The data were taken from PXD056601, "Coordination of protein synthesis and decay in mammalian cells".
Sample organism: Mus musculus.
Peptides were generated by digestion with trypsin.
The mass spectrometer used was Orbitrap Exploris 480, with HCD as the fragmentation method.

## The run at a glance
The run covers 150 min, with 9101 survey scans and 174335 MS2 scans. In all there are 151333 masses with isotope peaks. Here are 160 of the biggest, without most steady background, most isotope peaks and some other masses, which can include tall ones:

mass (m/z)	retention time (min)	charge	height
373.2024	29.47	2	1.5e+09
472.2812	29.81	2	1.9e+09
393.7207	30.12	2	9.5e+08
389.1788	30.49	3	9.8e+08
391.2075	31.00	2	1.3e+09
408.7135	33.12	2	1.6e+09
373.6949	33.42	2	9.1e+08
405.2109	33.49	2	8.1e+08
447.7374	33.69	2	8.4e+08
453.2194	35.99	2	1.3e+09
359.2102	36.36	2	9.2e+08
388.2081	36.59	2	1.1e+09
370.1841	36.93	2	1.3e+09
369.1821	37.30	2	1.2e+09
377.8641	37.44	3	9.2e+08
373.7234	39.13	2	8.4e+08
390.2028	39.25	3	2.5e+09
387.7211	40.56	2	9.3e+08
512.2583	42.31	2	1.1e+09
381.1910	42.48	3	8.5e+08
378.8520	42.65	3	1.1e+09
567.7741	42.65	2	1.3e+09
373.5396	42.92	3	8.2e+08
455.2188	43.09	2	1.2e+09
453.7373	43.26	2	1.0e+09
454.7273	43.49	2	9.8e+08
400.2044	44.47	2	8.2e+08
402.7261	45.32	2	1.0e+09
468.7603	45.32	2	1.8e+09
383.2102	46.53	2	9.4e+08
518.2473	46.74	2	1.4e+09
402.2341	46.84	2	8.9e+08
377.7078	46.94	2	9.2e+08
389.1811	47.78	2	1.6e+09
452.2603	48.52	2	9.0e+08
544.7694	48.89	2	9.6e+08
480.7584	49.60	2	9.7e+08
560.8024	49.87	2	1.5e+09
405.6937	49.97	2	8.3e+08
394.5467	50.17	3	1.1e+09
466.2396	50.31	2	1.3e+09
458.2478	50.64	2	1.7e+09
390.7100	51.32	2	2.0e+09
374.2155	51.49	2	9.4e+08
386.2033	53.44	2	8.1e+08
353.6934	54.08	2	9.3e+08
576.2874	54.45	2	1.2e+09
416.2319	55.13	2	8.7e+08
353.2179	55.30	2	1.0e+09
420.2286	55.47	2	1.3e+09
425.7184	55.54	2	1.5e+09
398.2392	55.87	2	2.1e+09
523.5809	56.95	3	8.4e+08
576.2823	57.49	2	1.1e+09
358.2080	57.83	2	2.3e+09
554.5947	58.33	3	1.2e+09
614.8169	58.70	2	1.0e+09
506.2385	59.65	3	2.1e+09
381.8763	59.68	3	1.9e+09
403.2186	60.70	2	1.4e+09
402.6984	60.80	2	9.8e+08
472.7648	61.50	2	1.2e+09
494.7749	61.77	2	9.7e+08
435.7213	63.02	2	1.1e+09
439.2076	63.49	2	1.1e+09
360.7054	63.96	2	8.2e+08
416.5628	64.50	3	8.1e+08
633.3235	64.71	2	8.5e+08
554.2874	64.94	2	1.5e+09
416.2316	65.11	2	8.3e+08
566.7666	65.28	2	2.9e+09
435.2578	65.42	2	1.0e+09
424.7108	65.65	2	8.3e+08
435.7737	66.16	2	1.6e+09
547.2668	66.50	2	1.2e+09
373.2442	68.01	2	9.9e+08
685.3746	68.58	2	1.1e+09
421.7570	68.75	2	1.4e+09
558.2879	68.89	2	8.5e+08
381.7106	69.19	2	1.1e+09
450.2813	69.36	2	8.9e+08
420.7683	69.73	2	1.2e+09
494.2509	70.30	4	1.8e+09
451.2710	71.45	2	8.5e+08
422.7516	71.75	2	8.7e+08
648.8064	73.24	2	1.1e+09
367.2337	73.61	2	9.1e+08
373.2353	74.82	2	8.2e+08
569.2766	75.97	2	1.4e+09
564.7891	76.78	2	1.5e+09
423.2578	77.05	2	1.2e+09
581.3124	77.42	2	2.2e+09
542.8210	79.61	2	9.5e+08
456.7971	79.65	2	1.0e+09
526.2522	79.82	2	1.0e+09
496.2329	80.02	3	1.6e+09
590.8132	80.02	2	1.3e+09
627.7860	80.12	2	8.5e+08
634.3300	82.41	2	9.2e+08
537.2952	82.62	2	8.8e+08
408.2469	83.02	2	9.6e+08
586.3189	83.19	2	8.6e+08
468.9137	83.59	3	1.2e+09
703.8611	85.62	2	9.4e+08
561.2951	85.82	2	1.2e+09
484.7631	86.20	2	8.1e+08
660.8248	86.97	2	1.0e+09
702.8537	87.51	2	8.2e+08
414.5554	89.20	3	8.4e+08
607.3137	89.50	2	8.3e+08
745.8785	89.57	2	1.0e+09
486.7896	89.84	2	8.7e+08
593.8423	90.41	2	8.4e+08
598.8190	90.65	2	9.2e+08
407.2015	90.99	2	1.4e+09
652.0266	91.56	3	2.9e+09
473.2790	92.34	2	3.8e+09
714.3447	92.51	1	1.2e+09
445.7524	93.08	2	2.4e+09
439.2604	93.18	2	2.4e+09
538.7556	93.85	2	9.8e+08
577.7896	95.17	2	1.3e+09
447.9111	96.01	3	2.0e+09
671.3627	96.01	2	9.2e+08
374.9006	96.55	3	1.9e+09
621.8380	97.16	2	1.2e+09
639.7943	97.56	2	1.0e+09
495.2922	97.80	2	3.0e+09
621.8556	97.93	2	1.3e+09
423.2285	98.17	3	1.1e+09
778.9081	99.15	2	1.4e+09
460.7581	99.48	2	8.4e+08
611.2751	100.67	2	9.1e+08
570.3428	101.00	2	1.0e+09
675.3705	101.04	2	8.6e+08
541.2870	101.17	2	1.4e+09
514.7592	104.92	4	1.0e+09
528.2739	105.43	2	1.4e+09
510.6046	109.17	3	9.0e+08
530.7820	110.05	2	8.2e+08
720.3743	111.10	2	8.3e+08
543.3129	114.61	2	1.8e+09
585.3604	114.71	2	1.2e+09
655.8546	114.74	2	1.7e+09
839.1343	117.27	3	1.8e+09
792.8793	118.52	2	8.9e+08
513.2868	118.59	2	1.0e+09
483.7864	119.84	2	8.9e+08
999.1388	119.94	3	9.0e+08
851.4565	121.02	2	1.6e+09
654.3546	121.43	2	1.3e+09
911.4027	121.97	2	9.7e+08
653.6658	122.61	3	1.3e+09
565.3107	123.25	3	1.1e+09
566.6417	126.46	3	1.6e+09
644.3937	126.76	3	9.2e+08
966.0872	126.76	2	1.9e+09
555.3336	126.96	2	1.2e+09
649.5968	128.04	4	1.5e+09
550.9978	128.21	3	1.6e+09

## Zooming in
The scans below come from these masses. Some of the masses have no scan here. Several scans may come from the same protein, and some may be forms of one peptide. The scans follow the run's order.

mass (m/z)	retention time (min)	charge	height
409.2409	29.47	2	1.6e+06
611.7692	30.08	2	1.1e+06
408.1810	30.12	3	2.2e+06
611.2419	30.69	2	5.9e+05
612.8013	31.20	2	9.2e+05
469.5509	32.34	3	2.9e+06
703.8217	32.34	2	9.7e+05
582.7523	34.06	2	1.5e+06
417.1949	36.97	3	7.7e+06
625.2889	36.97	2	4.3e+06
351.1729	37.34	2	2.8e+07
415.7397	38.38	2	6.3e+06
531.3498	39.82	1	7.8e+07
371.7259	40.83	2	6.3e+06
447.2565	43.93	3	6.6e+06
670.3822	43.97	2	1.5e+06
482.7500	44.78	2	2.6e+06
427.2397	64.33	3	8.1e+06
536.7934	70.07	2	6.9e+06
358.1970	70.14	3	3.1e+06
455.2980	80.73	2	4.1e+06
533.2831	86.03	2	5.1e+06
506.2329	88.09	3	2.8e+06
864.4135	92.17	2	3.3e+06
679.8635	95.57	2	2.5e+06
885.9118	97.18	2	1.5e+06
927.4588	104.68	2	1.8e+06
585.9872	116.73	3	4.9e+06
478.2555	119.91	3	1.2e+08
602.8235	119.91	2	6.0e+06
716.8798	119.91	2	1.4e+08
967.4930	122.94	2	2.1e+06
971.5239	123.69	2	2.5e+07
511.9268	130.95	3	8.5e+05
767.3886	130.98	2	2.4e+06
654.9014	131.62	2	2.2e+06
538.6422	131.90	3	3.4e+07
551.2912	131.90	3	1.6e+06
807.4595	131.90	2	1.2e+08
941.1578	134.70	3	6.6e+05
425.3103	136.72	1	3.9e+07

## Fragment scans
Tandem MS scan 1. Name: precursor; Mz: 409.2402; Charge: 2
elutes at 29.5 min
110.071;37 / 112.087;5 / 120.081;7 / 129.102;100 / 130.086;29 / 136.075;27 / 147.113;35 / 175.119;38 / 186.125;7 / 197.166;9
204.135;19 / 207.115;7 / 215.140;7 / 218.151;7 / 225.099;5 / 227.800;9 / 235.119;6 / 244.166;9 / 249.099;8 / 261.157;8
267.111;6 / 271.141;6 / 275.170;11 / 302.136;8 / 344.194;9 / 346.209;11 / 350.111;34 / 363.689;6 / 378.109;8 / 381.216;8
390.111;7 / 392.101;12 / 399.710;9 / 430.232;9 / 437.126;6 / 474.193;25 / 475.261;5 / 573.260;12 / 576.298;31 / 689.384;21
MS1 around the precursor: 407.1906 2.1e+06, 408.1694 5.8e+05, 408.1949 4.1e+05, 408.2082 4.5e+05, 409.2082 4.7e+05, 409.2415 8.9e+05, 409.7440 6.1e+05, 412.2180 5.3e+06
What each peak is: y1-H2O 129.10, y1-NH3 130.09, y1 147.11, y2-H2O 186.13, y2 204.14, y3 275.17, int(TEA) 302.14, y4 346.21, y6 576.30, y7 689.38
Possible sequences: {"KLTEAAGK": 0.95}
From: 2-(3-amino-3-carboxypropyl)histidine synthase subunit 2 (Dph2, Q9CR25)

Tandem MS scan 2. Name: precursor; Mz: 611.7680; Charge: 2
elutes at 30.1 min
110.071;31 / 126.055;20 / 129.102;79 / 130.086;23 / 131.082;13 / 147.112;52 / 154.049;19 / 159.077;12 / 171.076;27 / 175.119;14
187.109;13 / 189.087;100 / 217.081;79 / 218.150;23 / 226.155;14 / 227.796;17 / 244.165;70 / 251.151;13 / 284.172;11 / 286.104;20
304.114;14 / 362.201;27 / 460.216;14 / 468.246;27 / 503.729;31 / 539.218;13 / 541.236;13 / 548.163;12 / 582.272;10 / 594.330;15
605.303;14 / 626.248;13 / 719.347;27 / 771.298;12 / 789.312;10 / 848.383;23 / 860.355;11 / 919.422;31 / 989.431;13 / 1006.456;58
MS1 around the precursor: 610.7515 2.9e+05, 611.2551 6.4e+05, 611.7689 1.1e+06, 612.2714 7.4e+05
What each peak is: imm H 110.07, y1-H2O 129.10, y1-NH3 130.09, int(SA-CO) 131.08, y1 147.11, int(SA) 159.08, a2 189.09, b2 217.08, y2 218.15, b3-H2O 286.10, b3 304.11, y8++ 460.22, y4 468.25, y9++ 503.73, y5 605.30, y6 719.35, y7 848.38, y8 919.42, y9-NH3 989.43, y9 1006.46
Possible sequences: {"SESAENHSYAK": 0.99}
From: Erbin (Erbin, Q80TH2)

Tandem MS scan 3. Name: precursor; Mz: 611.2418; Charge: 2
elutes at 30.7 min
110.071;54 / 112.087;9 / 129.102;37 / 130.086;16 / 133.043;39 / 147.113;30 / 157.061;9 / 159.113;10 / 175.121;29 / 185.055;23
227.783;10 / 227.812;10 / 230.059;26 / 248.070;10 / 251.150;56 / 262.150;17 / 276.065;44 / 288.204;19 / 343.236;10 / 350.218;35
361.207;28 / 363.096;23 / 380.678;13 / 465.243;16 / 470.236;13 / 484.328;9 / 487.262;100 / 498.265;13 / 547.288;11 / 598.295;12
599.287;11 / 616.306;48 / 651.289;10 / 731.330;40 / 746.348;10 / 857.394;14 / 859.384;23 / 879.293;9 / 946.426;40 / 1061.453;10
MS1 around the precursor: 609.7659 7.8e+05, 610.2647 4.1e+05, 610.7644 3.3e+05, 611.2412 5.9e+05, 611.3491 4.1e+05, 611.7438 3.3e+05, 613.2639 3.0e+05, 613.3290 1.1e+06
What each peak is: imm R-NH3 112.09, a1 133.04, y1 175.12, a2 248.07, b2 276.07, b3 363.10, y4-NH3 470.24, y4 487.26, y5-H2O 598.30, y5 616.31, y6 731.33, y7 859.38, y8 946.43, y9 1061.45
Possible sequences: {"C(+57.02)DSQDEPTNR": 0.99}
From: Kinesin-like protein KIF20B (Kif20b, Q80WE4)

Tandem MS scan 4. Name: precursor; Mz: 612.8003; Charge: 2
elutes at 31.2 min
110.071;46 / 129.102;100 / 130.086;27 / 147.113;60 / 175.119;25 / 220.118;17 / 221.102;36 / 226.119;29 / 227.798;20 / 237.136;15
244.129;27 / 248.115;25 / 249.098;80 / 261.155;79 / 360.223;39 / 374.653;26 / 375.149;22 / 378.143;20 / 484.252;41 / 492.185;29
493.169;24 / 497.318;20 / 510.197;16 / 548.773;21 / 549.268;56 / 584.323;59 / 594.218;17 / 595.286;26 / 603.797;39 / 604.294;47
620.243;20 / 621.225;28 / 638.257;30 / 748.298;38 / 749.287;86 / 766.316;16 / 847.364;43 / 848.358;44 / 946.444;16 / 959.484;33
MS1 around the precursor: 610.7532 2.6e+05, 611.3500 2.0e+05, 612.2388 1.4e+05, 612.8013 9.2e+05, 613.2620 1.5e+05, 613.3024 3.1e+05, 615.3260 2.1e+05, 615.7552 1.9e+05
What each peak is: imm H 110.07, y1-H2O 129.10, y1-NH3 130.09, y1 147.11, y2-NH3 244.13, b2-H2O 248.12, b2-NH3 249.10, y2 261.16, y3 360.22, b6-H2O++ 374.65, b6-NH3++ 375.15, b3-NH3 378.14, b4-H2O 492.19, b4-NH3 493.17, b4 510.20, y9++ 548.77, precursor-H2O++ 603.80, precursor-NH3++ 604.29, b5-H2O 620.24, b5-NH3 621.23, b5 638.26, b6-H2O 748.30, b6-NH3 749.29, b6 766.32, b7-H2O 847.36, b7-NH3 848.36, b8-H2O 946.44, y8 959.48
Possible sequences: {"QHEDQQVVNK": 0.99}
From: Erbin (Erbin, Q80TH2)

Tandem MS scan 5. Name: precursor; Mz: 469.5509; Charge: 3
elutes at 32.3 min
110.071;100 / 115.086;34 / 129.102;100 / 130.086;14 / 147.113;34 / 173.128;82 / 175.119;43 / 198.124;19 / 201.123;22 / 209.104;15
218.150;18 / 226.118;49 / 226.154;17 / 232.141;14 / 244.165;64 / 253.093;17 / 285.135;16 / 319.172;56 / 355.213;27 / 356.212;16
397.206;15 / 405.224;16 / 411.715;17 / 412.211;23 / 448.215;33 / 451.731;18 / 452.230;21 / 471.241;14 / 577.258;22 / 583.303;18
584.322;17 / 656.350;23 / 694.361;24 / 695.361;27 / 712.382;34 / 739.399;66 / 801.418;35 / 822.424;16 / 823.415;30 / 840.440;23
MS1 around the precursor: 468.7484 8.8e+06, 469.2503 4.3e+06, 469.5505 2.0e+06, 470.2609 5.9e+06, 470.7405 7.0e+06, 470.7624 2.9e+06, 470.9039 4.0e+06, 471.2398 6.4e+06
What each peak is: y1 175.12, y2 232.14, y3 319.17, y4 448.22, y5 577.26
Possible sequences: {"LKDEETNEESGR": 0.90}
From: Erbin (Erbin, Q80TH2)

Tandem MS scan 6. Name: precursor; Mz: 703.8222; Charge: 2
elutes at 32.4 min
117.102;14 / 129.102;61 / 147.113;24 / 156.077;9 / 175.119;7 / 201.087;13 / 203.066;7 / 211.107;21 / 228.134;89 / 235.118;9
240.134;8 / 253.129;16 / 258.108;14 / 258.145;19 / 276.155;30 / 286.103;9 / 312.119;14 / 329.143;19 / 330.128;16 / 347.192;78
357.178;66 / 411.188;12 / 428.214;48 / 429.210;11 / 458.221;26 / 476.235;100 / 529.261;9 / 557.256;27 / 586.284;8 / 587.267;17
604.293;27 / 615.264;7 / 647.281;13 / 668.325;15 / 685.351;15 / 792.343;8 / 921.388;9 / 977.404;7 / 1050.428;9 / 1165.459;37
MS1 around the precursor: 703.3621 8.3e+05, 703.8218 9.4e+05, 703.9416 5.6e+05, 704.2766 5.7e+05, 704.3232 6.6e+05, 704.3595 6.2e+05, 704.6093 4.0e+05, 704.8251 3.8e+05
What each peak is: y1 175.12, y11++ 647.28, y7 792.34, y8 921.39, y9 1050.43, y10 1165.46
Possible sequences: {"LKDEETNEESGR": 0.90}
From: Erbin (Erbin, Q80TH2)

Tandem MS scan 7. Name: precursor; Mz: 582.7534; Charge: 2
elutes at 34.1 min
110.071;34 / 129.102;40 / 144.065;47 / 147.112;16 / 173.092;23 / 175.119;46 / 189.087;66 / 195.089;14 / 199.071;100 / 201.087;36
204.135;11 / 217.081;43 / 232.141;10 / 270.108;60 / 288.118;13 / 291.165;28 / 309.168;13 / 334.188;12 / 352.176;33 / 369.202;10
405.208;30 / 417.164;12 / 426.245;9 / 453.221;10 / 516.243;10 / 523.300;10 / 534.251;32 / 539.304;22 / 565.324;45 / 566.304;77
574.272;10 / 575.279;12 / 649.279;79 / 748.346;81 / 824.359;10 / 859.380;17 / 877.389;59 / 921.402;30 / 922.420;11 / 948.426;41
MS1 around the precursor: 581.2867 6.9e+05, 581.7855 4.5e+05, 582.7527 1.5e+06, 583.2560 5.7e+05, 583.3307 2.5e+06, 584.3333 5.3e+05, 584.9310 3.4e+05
What each peak is: y1-H2O 129.10, y1 147.11, int(TA) 173.09, a2 189.09, b2-H2O 199.07, int(AE) 201.09, y2 204.14, b2 217.08, b3-H2O 270.11, b3 288.12, y3 291.17, y4 405.21, b4 417.16, y5-H2O 516.24, y5 534.25, y6 649.28, y7 748.35, y8-H2O 859.38, y8 877.39, y9 948.43
Possible sequences: {"DTAEVDENSGK": 0.99}
From: ATP-dependent RNA helicase DDX51 (Ddx51, Q6P9R1)

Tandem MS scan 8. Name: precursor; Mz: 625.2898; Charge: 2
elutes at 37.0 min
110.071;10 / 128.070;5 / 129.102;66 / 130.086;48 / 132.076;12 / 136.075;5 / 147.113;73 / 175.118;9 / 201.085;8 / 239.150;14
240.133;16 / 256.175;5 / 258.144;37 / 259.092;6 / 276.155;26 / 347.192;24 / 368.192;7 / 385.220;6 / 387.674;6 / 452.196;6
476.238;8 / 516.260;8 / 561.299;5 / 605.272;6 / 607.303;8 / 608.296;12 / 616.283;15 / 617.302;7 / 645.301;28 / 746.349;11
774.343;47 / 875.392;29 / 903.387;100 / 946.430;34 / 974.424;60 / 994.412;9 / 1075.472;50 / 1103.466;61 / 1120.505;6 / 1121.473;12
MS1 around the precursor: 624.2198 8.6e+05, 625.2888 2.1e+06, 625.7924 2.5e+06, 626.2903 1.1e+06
What each peak is: y1-H2O 129.10, y1-NH3 130.09, y1 147.11, int(EA) 201.09, b2-NH3 239.15, b2 256.18, y2-H2O 258.14, int(EE) 259.09, y2 276.16, y3 347.19, b3-NH3 368.19, b3 385.22, b6++ 387.67, b7++ 452.20, y4 476.24, b4 516.26, y5 605.27, precursor-H2O++ 616.28, a5 617.30, b5 645.30, a6 746.35, b6 774.34, a7 875.39, b7 903.39, a8 946.43, b8 974.42, a9 1075.47, b9 1103.47
Possible sequences: {"VREMEEEAEK": 0.99}
From: Polyadenylate-binding protein 2 (Pabpn1, Q8CCS6)

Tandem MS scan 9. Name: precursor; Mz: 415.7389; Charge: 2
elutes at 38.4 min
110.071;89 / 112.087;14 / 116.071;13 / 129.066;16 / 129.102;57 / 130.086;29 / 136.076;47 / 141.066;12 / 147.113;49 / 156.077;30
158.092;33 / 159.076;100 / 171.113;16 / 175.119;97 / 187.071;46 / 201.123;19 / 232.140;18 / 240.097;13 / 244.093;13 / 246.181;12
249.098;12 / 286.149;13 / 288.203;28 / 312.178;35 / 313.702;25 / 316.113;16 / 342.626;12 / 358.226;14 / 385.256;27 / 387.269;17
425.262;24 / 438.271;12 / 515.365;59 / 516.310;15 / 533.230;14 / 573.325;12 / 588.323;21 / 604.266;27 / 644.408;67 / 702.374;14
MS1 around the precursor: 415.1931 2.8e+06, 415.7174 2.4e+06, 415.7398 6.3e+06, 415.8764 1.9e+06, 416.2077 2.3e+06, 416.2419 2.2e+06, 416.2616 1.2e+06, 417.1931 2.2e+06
What each peak is: imm R-NH3 112.09, y1-H2O 129.10, y1-NH3 130.09, y1 147.11, a2 159.08, b2 187.07, y5-H2O++ 313.70, b3 316.11, y6++ 358.23, y4 515.37, y5 644.41
Possible sequences: {"DAEVLRK": 0.95}
From: Annexin A5 (Anxa5, P48036) (or a close relative)

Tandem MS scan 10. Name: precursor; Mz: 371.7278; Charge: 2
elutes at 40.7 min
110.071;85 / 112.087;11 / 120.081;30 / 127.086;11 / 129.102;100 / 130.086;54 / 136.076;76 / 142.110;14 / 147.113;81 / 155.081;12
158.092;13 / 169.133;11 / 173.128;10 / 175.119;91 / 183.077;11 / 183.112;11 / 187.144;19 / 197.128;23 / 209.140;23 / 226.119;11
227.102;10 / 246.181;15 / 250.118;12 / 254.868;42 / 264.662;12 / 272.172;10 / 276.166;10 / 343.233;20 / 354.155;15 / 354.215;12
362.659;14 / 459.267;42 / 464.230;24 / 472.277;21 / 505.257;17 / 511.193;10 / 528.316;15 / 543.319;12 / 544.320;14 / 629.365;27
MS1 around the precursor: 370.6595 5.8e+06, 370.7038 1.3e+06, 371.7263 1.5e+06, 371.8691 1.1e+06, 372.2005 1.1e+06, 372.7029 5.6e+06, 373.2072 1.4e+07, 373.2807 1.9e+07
What each peak is: y1-H2O 129.10, y1-NH3 130.09, y1 147.11, y2 246.18, y3 343.23, y6 629.37
Possible sequences: {"LGQTPVK": 0.98}
From: 2-(3-amino-3-carboxypropyl)histidine synthase subunit 2 (Dph2, Q9CR25)

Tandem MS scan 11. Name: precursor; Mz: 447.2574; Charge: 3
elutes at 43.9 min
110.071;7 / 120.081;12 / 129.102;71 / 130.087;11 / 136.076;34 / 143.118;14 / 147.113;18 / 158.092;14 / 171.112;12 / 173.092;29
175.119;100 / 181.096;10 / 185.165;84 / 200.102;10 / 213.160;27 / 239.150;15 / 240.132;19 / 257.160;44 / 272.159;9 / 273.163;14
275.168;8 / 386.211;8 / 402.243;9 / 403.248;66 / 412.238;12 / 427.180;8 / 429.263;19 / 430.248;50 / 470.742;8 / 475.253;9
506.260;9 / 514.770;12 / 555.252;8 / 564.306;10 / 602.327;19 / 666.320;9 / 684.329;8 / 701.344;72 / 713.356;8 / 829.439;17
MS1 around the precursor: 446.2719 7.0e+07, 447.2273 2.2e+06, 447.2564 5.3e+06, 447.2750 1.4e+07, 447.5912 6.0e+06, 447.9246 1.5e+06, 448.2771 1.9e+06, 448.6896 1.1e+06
What each peak is: y1-H2O 129.10, y1-NH3 130.09, y1 147.11, a2 185.17, b2 213.16, y2-H2O 257.16, y2 275.17, int(PEAE) 427.18, y8-NH3++ 470.74, y4 475.25, y9-NH3++ 506.26, y9++ 514.77, y10++ 564.31, y6 701.34, y7 829.44
Possible sequences: {"VIVAQKPEAEQK": 0.99}
From: Pre-mRNA-splicing factor CWC22 homolog (Cwc22, Q8C5N3)

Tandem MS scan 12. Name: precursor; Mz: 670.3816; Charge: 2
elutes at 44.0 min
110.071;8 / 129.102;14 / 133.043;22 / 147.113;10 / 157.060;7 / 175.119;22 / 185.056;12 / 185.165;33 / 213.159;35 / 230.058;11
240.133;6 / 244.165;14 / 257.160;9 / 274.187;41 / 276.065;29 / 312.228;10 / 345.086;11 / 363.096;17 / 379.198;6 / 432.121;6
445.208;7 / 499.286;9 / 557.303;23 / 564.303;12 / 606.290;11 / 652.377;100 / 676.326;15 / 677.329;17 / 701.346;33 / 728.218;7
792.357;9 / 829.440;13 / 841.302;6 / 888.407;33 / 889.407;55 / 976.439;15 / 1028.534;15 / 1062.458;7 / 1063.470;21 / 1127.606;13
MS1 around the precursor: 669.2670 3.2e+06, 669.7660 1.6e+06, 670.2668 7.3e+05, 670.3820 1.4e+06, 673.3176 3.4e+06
The same neutral mass as scan 11, in a different charge state and at about the same time. Recurring here: that scan's b2, y1, y6, y7 and y10++.
What each peak is: y1-H2O 129.10, y1 147.11, a2 185.17, b2 213.16, y2-H2O 257.16, b3 312.23, y10++ 564.30, y6 701.35, y7 829.44, y9 1028.53, y10 1127.61
Possible sequences: {"VIVAQKPEAEQK": 0.90}
From: Pre-mRNA-splicing factor CWC22 homolog (Cwc22, Q8C5N3)

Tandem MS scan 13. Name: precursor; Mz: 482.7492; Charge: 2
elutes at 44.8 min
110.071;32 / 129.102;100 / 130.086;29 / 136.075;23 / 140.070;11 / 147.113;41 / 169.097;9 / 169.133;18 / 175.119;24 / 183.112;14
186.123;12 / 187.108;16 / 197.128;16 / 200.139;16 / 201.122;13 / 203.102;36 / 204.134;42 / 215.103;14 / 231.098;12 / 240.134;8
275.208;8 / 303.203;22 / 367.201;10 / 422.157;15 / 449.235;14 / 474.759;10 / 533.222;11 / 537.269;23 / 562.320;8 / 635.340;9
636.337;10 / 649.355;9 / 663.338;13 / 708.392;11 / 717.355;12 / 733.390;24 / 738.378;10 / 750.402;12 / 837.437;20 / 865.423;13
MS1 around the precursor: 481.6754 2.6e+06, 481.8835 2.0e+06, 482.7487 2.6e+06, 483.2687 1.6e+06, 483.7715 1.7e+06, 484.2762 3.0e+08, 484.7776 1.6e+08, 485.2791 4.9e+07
What each peak is: y1-H2O 129.10, y1-NH3 130.09, y1 147.11, a2 187.11, b2 215.10, y4 449.24, y5 562.32, y6 649.36, y7 750.40, y8 865.42
Possible sequences: {"VDTSLTSNK": 0.99}
From: Kinesin-like protein KIF20B (Kif20b, Q80WE4)

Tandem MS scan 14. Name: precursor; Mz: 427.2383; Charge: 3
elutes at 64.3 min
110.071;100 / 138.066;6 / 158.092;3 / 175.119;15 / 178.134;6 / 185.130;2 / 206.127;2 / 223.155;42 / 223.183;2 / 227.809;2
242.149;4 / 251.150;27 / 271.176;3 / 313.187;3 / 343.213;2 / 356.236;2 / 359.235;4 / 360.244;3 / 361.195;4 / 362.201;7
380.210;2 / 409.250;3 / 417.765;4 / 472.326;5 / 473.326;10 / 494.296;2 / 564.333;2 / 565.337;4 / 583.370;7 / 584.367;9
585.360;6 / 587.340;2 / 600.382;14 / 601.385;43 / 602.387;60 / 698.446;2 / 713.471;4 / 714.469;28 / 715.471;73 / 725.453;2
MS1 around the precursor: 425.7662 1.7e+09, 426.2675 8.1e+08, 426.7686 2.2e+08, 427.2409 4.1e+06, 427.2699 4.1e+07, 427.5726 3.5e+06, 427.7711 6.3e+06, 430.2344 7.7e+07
What each peak is: none
Possible sequences: unknown

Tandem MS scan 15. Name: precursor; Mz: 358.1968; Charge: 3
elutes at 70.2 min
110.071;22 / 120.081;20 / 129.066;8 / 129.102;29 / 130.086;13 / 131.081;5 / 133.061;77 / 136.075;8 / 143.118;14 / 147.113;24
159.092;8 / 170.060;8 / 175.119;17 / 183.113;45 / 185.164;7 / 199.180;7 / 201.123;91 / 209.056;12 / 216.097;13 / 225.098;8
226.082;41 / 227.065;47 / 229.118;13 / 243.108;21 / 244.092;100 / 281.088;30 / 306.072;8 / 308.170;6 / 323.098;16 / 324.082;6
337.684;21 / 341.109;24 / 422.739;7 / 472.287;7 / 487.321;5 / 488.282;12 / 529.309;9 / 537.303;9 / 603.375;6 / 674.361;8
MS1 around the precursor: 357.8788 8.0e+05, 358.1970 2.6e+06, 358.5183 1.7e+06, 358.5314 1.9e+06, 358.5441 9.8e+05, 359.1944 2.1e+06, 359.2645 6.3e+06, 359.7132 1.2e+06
What each peak is: imm H 110.07, y1-H2O 129.10, y1-NH3 130.09, imm Y 136.08, y1 147.11, a2 201.12, b2 229.12, int(GIH) 308.17, y5++ 337.68, y7++ 422.74, y4 537.30, y5 674.36
Possible sequences: {"EVGIHLNYK": 0.99}
From: Complement component receptor 1-like protein (Cr1l, Q64735)

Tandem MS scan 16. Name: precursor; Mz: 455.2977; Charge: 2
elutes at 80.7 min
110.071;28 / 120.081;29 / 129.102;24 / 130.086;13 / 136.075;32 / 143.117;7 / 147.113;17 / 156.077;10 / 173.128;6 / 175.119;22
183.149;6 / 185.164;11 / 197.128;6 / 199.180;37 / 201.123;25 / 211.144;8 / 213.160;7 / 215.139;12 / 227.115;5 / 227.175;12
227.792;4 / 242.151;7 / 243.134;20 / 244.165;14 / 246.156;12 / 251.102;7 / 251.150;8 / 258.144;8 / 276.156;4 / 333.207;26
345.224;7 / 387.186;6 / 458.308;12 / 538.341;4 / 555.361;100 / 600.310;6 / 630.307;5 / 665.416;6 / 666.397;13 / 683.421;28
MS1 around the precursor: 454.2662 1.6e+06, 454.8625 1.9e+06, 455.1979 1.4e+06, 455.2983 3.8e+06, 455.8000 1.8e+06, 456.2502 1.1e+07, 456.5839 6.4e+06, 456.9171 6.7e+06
What each peak is: y1 175.12, int(PL-CO) 183.15, int(LV-CO) 185.16, a2 199.18, int(PL) 211.14, int(LV) 213.16, b2 227.18, int(LQ) 242.15, y2 246.16, y3 345.22, y4 458.31, y5 555.36, y6-NH3 666.40, y6 683.42
Possible sequences: {"LLQPLVAR": 0.99}
From: ATP-dependent RNA helicase DDX51 (Ddx51, Q6P9R1)

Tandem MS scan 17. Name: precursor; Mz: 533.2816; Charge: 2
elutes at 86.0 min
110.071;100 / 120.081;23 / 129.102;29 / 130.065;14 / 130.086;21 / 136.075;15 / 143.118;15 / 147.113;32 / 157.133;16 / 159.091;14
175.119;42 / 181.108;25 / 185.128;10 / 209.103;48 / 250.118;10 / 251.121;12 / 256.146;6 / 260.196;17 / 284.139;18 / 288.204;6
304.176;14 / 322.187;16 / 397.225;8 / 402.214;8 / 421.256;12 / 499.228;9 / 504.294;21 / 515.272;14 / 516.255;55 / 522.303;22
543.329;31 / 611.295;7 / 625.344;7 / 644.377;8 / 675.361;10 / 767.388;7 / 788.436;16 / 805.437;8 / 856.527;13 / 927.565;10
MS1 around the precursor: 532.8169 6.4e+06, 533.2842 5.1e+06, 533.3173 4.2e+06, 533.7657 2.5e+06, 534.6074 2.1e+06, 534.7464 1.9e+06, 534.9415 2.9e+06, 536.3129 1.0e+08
What each peak is: imm Y 136.08, y1 175.12, a2 250.12, y2 288.20, y5 675.36, y6 788.44
Possible sequences: {"NYLQVC(+57.02)LR": 0.90}
From: Kinesin-like protein KIF20B (Kif20b, Q80WE4)
Probably co-isolated: HALVTPWLK, charge 2, m/z 532.82; its peaks: y1 147.11, b2 209.10, y2 260.20, b3 322.19, b4 421.26, b5 522.30, y4 543.33, y5 644.38, b7 805.44, y7 856.53, y8 927.57

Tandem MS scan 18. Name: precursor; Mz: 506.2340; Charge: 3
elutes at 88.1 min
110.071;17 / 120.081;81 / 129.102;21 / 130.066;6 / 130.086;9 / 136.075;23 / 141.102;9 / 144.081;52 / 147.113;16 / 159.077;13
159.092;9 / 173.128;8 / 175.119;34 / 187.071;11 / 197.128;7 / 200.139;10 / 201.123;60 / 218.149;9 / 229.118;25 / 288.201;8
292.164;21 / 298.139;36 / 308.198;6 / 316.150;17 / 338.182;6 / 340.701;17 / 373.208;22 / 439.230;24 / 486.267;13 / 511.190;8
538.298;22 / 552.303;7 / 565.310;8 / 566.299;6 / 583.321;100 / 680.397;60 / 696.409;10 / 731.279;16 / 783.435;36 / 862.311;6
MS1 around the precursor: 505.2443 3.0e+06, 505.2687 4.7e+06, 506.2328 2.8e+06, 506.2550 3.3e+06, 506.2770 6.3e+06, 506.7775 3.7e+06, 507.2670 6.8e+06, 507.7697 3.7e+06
What each peak is: imm H 110.07, imm F 120.08, imm Y 136.08, y1 175.12, y2 338.18, y3 439.23, b4-H2O 511.19, y4 538.30, b6-H2O 731.28, b7-H2O 862.31
Possible sequences: {"EDFHYGMVVTYR": 0.90}
From: Complement component receptor 1-like protein (Cr1l, Q64735)

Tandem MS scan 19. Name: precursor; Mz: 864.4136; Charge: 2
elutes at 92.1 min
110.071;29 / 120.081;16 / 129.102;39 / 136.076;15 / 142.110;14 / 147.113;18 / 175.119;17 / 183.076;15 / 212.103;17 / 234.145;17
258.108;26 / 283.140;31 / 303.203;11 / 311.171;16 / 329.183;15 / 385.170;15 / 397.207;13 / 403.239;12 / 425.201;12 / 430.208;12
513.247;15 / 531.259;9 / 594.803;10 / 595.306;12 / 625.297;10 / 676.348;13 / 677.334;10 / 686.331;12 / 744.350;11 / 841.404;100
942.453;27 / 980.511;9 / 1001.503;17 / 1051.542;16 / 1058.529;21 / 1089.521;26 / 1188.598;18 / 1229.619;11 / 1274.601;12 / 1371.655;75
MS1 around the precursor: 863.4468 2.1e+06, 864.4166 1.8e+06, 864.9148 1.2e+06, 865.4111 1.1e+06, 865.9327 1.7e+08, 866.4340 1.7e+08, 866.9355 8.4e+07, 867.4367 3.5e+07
What each peak is: imm F 120.08, y1 175.12, b2-H2O 183.08, b3 258.11, int(PGQ) 283.14, int(GVPG) 311.17, int(TPPE) 425.20, int(PGQF) 430.21, int(PGQFT) 531.26, y12++ 686.33, y6 744.35, y7 841.40, y8 942.45, y9 1089.52, y11 1274.60, y12 1371.66
Possible sequences: {"EAGVPGQFTPPEDLDR": 0.99}
From: 2-(3-amino-3-carboxypropyl)histidine synthase subunit 2 (Dph2, Q9CR25)

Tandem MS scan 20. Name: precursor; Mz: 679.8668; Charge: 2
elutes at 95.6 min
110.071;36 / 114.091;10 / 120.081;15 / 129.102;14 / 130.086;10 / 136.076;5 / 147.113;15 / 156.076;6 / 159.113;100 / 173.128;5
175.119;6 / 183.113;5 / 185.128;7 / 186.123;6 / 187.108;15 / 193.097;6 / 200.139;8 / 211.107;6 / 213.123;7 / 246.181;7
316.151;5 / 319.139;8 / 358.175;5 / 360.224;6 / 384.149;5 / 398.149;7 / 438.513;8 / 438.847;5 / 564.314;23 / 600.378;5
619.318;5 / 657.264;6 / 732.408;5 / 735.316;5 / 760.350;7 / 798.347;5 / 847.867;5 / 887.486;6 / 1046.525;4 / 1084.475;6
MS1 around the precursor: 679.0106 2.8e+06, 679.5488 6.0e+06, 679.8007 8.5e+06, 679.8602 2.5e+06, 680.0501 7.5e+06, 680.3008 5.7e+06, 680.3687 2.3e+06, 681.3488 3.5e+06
What each peak is: imm H 110.07, imm F 120.08, y1-H2O 129.10, y1-NH3 130.09, y1 147.11, a2 200.14, b2-NH3 211.11
Possible sequences: {"NITVLFLHC(+57.02)NK": 0.60, "LAQDLVVEAADSK": 0.05, "something unlisted": 0.35}
Another sequence also explains some of the peaks.
From: Erbin (Erbin, Q80TH2), if the peptide is right

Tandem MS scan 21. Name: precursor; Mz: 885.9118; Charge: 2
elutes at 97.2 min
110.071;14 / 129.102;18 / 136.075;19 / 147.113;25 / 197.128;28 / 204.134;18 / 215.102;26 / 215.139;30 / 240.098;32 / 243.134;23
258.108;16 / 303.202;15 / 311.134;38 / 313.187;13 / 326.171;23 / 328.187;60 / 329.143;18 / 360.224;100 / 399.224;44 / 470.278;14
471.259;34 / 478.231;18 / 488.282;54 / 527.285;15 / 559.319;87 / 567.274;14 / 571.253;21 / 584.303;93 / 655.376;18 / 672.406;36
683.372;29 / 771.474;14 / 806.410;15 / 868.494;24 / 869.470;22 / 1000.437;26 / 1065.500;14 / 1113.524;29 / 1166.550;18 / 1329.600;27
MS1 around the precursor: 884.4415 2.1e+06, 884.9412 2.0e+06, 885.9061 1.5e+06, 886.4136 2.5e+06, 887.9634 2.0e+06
What each peak is: y1-H2O 129.10, imm Y 136.08, y1 147.11, b2-H2O 240.10, b2 258.11, b3-H2O 311.13, int(QAL) 313.19, b3 329.14, y4 571.25, y8 1000.44, y9 1113.52, y11 1329.60
Possible sequences: {"EQALSELSQDVTC(+57.02)YK": 0.99}
From: Kinesin-like protein KIF20B (Kif20b, Q80WE4)
Probably co-isolated: LTEMETMQSQLMAEK, charge 2, m/z 885.41; its peaks: b2 215.14, y4 478.23, y7 806.41, y9 1065.50, y10 1166.55

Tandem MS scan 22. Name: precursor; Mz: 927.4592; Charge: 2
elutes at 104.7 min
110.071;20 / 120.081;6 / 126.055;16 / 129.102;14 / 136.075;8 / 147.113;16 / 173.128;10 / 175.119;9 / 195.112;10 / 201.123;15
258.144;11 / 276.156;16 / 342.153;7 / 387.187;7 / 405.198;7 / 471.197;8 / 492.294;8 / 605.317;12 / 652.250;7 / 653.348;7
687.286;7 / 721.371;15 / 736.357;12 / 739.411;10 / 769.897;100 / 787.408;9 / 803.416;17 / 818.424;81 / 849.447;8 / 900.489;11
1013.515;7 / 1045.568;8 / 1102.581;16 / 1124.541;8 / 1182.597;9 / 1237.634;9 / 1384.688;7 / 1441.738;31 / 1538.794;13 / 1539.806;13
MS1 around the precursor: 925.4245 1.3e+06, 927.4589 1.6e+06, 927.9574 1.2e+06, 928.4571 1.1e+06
What each peak is: y1-H2O 129.10, y1 147.11, int(SL-CO) 173.13, int(PP) 195.11, int(SL) 201.12, y2-H2O 258.14, y2 276.16, y3-H2O 387.19, y3 405.20, y5 605.32, y14++ 721.37, y6 736.36, y15++ 769.90, y16++ 818.42, y7 849.45, y9 1045.57, y10 1102.58, y14 1441.74, y15 1538.79, y15 isotope 1539.81
Possible sequences: {"MSPPPGNAGPVIMSLEEK": 0.99}
From: Polyadenylate-binding protein 2 (Pabpn1, Q8CCS6)

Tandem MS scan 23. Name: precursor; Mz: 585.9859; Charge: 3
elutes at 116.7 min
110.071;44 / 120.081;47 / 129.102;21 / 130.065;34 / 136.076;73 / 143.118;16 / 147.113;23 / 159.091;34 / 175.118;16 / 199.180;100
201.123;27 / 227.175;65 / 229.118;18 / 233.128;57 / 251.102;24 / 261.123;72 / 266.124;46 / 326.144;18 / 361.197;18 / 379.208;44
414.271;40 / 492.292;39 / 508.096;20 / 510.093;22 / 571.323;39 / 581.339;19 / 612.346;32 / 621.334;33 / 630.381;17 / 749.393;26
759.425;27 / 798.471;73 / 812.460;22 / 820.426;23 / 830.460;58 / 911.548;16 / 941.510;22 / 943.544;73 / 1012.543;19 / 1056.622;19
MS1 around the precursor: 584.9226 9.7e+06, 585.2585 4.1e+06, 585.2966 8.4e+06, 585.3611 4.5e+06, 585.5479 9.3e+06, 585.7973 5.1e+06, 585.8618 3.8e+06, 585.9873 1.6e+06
What each peak is: imm H 110.07, imm F 120.08, y1-H2O 129.10, y1 147.11, y5 581.34
Possible sequences: {"MQDIVLGTGFLSIHPK": 0.60, "something unlisted": 0.40}
From: Erbin (Erbin, Q80TH2), if the peptide is right
Probably co-isolated: HQILEQAVEDYAETVHQLSK, charge 4, m/z 585.30; its peaks: b2 266.12, b3 379.21, b4 492.29, y5 612.35, b5 621.33, b6 749.39, y7 812.46, b7 820.43, y8 941.51, y9 1012.54

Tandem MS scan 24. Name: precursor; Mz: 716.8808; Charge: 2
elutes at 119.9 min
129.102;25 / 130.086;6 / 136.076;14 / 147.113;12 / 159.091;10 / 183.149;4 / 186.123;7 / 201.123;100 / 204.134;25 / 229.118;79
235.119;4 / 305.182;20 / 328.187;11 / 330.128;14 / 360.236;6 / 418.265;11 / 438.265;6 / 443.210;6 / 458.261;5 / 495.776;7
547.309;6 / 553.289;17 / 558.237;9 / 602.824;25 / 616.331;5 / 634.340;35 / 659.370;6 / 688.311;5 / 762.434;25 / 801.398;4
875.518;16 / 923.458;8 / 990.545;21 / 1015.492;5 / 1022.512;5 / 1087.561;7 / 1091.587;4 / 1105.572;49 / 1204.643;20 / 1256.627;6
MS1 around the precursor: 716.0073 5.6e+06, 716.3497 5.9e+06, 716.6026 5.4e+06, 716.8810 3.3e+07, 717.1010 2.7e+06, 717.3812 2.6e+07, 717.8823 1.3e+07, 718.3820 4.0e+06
What each peak is: y1-H2O 129.10, y1-NH3 130.09, y1 147.11, y2-H2O 186.12, a2 201.12, y2 204.13, b2 229.12, y3 305.18, b3 328.19, int(VDD) 330.13, y4 418.27, y8++ 438.27, b4 443.21, int(LKSE) 458.26, y9++ 495.78, y5 547.31, y10++ 553.29, b5 558.24, y11++ 602.82, y6-H2O 616.33, y6 634.34, y12++ 659.37, y7 762.43, y8 875.52, y9 990.55, b9 1015.49, y10-H2O 1087.56, y10 1105.57, y11 1204.64
Possible sequences: {"DLVDDLKSELTGK": 0.99}
From: Annexin A5 (Anxa5, P48036)

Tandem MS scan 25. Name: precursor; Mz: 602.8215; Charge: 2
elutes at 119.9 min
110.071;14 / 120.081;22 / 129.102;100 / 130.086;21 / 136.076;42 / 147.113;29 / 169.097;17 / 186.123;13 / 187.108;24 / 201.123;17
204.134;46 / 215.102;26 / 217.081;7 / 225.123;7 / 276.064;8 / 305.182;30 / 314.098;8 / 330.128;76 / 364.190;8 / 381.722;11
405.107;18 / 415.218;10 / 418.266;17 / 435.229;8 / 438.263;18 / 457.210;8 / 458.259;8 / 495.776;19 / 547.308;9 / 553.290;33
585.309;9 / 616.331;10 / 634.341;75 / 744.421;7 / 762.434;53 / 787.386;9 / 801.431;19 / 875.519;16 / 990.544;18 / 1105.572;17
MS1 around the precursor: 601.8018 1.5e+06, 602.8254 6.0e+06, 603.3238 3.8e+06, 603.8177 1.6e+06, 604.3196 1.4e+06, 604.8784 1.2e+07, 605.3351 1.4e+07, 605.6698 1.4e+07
Against scan 24, the neutral mass is about 228.12 Da lighter. The two peak together, so the shorter may have broken off the longer in the ion source. Recurring here: that scan's y6, y7, y8, y8++, y9, y9++, y10 and y10++. Moved by the same mass: scan 24's b9 to 787.39 (b7 here).
What each peak is: y1-H2O 129.10, y1-NH3 130.09, y1 147.11, y2-H2O 186.12, a2 187.11, y2 204.13, b2 215.10, int(SE) 217.08, y3 305.18, b3 330.13, y7++ 381.72, y4 418.27, y8++ 438.26, int(LKSE) 458.26, y9++ 495.78, y5 547.31, y10++ 553.29, y6-H2O 616.33, y6 634.34, y7-H2O 744.42, y7 762.43, b7 787.39, y8 875.52, y9 990.54, y10 1105.57
Possible sequences: {"VDDLKSELTGK": 0.99}
From: Annexin A5 (Anxa5, P48036)

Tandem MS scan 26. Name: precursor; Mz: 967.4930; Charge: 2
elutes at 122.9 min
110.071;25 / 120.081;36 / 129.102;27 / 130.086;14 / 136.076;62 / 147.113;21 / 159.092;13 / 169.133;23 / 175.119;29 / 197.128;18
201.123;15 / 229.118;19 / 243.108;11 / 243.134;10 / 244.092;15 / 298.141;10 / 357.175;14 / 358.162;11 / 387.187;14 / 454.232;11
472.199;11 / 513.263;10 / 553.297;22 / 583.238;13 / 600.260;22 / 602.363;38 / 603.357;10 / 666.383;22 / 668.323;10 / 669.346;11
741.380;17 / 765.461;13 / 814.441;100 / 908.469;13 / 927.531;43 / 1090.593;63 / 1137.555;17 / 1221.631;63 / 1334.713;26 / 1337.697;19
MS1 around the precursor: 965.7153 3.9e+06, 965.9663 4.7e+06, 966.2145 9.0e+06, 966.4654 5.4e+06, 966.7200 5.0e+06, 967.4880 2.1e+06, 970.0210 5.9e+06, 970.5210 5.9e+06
What each peak is: imm Y 136.08, y1 175.12, a2 201.12, b2 229.12, int(NQ) 243.11, int(EN) 244.09, b3 358.16, b4 472.20, b5-NH3 583.24, b5 600.26, y6 602.36, y8 814.44, y9 927.53, y10 1090.59, y11 1221.63, y12 1334.71
Possible sequences: {"IDENQLMYLPDSIGGLR": 0.90}
From: Erbin (Erbin, Q80TH2)

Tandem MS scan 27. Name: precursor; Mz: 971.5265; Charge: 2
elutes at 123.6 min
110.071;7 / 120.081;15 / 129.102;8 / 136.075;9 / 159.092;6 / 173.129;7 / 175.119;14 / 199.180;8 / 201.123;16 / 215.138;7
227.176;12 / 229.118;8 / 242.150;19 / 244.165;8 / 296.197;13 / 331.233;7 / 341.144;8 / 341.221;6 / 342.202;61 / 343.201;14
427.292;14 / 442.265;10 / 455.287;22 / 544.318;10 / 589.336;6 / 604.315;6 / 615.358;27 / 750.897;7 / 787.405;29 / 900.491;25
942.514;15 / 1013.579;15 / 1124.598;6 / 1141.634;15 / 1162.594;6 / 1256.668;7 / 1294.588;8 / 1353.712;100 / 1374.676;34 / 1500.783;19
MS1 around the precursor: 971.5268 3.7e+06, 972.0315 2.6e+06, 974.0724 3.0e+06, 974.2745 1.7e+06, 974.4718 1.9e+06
What each peak is: imm F 120.08, a2 173.13, y1 175.12, int(LL-CO) 199.18, b2 201.12, int(TL) 215.14, int(LL) 227.18, int(LQ) 242.15, b3-H2O 296.20, int(PDQ) 341.14, int(TLQ) 343.20, b4 442.27, y6 544.32, b5 589.34, y7 615.36, y15++ 750.90, y9 787.41, y10 900.49, y11 1013.58, y12-NH3 1124.60, y12 1141.63, y13 1256.67, y14 1353.71, y15 1500.78
Possible sequences: {"VTLQFPDQLLGDAGAVAAR": 0.99}
From: 2-(3-amino-3-carboxypropyl)histidine synthase subunit 2 (Dph2, Q9CR25)

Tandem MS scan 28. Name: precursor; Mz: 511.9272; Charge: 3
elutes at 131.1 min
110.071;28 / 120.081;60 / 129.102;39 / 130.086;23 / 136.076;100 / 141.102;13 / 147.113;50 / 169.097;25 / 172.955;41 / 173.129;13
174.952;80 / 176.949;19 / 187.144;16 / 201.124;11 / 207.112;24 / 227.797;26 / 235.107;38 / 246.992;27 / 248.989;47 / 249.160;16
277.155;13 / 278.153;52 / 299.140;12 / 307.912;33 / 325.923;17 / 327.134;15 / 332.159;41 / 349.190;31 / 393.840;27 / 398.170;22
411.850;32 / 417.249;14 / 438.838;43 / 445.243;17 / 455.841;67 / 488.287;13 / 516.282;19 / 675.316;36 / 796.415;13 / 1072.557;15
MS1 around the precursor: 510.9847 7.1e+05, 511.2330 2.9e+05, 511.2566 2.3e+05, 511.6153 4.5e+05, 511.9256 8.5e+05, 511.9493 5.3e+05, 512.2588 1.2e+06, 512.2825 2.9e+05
What each peak is: y1-H2O 129.10, y1-NH3 130.09, imm Y 136.08, a2 141.10, y1 147.11, b2 169.10, y2 278.15, b3 332.16, y3 349.19, int(YYA) 398.17, a4 417.25, b4 445.24, a5 488.29, b5 516.28, y5 675.32
Possible sequences: {"PAYLAETLYYAMK": 0.99}
From: Annexin A5 (Anxa5, P48036)

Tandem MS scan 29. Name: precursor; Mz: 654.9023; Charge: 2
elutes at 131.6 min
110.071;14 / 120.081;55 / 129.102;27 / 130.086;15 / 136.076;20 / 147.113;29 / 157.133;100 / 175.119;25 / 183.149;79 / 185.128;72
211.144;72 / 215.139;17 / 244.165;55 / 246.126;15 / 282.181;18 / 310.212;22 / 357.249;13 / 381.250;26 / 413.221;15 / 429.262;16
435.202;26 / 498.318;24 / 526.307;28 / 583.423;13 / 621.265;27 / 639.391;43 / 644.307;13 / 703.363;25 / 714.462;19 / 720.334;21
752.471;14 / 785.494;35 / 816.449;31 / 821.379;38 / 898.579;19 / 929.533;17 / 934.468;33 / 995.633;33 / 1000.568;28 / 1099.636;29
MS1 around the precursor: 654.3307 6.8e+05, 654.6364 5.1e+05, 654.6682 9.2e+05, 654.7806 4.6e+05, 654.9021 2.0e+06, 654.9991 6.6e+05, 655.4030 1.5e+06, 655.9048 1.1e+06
What each peak is: y1-H2O 129.10, y1-NH3 130.09, y1 147.11, a2 157.13, b2 185.13, y2 244.17, int(PLA) 282.18, y3 357.25, int(PLAM) 413.22, y9++ 498.32, int(PLAML) 526.31, y5 583.42, int(PLAMLL) 639.39, y6 714.46, y7 785.49, y8 898.58, y9 995.63
Possible sequences: {"ALEPLAMLLLPK": 0.99}
From: 2-(3-amino-3-carboxypropyl)histidine synthase subunit 2 (Dph2, Q9CR25)

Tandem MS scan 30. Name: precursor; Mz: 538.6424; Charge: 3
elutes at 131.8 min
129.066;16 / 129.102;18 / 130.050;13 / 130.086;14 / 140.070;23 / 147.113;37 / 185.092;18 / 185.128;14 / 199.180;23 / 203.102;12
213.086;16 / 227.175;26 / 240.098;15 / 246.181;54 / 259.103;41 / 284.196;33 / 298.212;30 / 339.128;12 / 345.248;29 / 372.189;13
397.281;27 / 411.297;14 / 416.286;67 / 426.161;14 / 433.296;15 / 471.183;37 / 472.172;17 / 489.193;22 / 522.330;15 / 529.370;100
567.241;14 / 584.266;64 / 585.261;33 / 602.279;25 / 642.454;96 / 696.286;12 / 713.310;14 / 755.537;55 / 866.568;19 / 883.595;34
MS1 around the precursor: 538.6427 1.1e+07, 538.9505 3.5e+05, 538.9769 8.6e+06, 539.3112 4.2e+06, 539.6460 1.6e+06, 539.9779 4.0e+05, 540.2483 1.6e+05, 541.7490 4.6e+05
What each peak is: y1-H2O 129.10, y1-NH3 130.09, y1 147.11, int(LA) 185.13, int(LL-CO) 199.18, a2 203.10, b2-H2O 213.09, int(LL) 227.18, y2 246.18, int(SGN) 259.10, int(LAV) 284.20, int(LLA) 298.21, y3 345.25, int(SGNL) 372.19, int(LLAV) 397.28, int(LLLA) 411.30, y4 416.29, b5-H2O 471.18, b5-NH3 472.17, b5 489.19, y5 529.37, b6-H2O 584.27, b6 602.28, y6 642.45, b7-H2O 713.31, y7 755.54, y8-NH3 866.57, y8 883.60
Possible sequences: {"ETSGNLEQLLLAVVK": 0.99}
From: Annexin A5 (Anxa5, P48036)

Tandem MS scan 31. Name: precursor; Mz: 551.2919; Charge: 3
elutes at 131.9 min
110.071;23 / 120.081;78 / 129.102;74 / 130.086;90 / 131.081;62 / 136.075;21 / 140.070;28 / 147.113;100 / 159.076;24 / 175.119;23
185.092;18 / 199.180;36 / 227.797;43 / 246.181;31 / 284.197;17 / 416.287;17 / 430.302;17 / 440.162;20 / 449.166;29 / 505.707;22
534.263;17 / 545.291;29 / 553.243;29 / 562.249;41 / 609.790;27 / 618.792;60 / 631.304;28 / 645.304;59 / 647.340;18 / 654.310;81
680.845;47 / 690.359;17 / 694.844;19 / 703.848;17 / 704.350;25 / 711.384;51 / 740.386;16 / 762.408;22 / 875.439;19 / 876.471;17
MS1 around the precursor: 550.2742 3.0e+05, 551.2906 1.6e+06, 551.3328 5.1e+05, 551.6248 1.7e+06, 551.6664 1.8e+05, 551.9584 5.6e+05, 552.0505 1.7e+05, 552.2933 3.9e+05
What each peak is: y1-H2O 129.10, y1-NH3 130.09, y1 147.11, y2 246.18, int(LAV) 284.20, y4 416.29, precursor-H2O+++ 545.29, y13++ 711.38
Possible sequences: {"ETSGNLEQLLLAVVK + a potassium ion in place of a proton (+37.956 Da) (site open)": 0.40, "something unlisted": 0.60}
From: Annexin A5 (Anxa5, P48036), if the peptide is right

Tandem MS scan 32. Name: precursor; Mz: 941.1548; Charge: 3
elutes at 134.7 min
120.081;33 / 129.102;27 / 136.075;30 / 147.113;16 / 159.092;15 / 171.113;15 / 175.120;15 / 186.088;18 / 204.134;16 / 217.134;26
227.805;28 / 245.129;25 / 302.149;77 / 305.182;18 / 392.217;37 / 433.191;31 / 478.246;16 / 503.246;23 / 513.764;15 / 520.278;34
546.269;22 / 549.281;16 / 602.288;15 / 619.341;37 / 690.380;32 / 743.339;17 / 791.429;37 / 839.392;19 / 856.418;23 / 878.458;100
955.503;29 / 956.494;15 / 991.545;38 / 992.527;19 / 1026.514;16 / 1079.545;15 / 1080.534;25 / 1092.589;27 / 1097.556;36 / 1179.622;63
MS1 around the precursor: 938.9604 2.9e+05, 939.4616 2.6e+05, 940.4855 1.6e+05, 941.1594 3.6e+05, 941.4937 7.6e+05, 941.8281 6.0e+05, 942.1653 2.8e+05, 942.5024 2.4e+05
What each peak is: imm F 120.08, y1-H2O 129.10, y1 147.11, int(VA) 171.11, b2 186.09, y2 204.13, int(PF-CO) 217.13, int(PF) 245.13, int(PFG) 302.15, y3 305.18, y4 392.22, int(PFGM) 433.19, y5-NH3 503.25, y5 520.28, y6 619.34, y7 690.38, b8 743.34, y8 791.43, b9-NH3 839.39, b9 856.42, y9 878.46, y10 991.55, b11 1026.51, b12-H2O 1079.55, b12-NH3 1080.53, y11 1092.59, b12 1097.56, y12 1179.62
Possible sequences: {"NAGENGSLLVAAPFGMLSTISTAVQSTGK": 0.99}
From: Protein FAM114A2 (Fam114a2, Q8VE88)

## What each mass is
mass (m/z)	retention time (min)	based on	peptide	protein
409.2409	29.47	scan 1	KLTEAAGK	Dph2
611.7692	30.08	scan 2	SESAENHSYAK	Erbin
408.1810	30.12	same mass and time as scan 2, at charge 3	SESAENHSYAK	Erbin
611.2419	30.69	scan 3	C(+57.02)DSQDEPTNR	Kif20b
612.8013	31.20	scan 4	QHEDQQVVNK	Erbin
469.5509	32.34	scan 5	LKDEETNEESGR	Erbin
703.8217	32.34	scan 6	LKDEETNEESGR	Erbin
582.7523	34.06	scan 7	DTAEVDENSGK	Ddx51
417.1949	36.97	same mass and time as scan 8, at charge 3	VREMEEEAEK	Pabpn1
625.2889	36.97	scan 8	VREMEEEAEK	Pabpn1
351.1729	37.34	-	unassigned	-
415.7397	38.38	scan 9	DAEVLRK	Anxa5 (or a close relative)
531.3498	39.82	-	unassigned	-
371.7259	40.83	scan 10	LGQTPVK	Dph2
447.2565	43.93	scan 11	VIVAQKPEAEQK	Cwc22
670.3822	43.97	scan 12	VIVAQKPEAEQK	Cwc22
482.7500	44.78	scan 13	VDTSLTSNK	Kif20b
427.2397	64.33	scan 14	unassigned	-
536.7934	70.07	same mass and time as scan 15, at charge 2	EVGIHLNYK	Cr1l
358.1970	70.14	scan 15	EVGIHLNYK	Cr1l
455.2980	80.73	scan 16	LLQPLVAR	Ddx51
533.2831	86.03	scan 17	NYLQVC(+57.02)LR	Kif20b
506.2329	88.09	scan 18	EDFHYGMVVTYR	Cr1l
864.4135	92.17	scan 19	EAGVPGQFTPPEDLDR	Dph2
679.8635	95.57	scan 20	NITVLFLHC(+57.02)NK (uncertain)	Erbin, if the peptide is right
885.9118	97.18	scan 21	EQALSELSQDVTC(+57.02)YK	Kif20b
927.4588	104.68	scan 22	MSPPPGNAGPVIMSLEEK	Pabpn1
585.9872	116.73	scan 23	MQDIVLGTGFLSIHPK (uncertain)	Erbin, if the peptide is right
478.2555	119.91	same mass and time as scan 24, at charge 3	DLVDDLKSELTGK	Anxa5
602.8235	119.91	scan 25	VDDLKSELTGK	Anxa5
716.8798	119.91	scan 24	DLVDDLKSELTGK	Anxa5
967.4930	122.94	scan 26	IDENQLMYLPDSIGGLR	Erbin
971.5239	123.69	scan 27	VTLQFPDQLLGDAGAVAAR	Dph2
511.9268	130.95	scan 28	PAYLAETLYYAMK	Anxa5
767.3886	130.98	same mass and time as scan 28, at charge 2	PAYLAETLYYAMK	Anxa5
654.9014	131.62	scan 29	ALEPLAMLLLPK	Dph2
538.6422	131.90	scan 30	ETSGNLEQLLLAVVK	Anxa5
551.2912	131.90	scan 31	ETSGNLEQLLLAVVK and a potassium ion in place of a proton (+37.956 Da), position not fixed by the fragments (only a guess)	Anxa5, if the peptide is right
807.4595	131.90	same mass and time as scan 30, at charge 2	ETSGNLEQLLLAVVK	Anxa5
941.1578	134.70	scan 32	NAGENGSLLVAAPFGMLSTISTAVQSTGK	Fam114a2
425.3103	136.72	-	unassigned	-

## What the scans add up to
- Scans 1, 10, 19, 27 and 29: 5 peptides of 2-(3-amino-3-carboxypropyl)histidine synthase subunit 2 (Dph2, Q9CR25). These scans cover residues 16-31, 50-68, 160-171, 305-312 and 464-470 of its 489 residues.
- Scans 2, 4, 5, 6 and 26: 4 peptides of Erbin (Erbin, Q80TH2). These scans cover residues 283-299, 505-516, 520-529 and 1011-1021 of its 1402 residues. Scans 20 and 23 may belong here too.
- Scans 3, 13, 17 and 21: 4 peptides of Kinesin-like protein KIF20B (Kif20b, Q80WE4). These scans cover residues 57-64, 647-656, 754-762 and 1100-1114 of its 1774 residues.
- Scans 7 and 16: 2 peptides of ATP-dependent RNA helicase DDX51 (Ddx51, Q6P9R1). These scans cover residues 435-445 and 611-618 of its 639 residues.
- Scans 8 and 22: 2 peptides of Polyadenylate-binding protein 2 (Pabpn1, Q8CCS6). These scans cover residues 122-131 and 145-162 of its 302 residues.
- Scans 9, 24, 25, 28 and 30: 5 peptides of Annexin A5 (Anxa5, P48036). These scans cover residues 18-24, 62-74, 226-240 and 246-258 of its 319 residues. 1 of the peptides could also come from a close relative. Scan 31 may belong here too.
- Scans 15 and 18: 2 peptides of Complement component receptor 1-like protein (Cr1l, Q64735). These scans cover residues 225-236 and 443-451 of its 483 residues.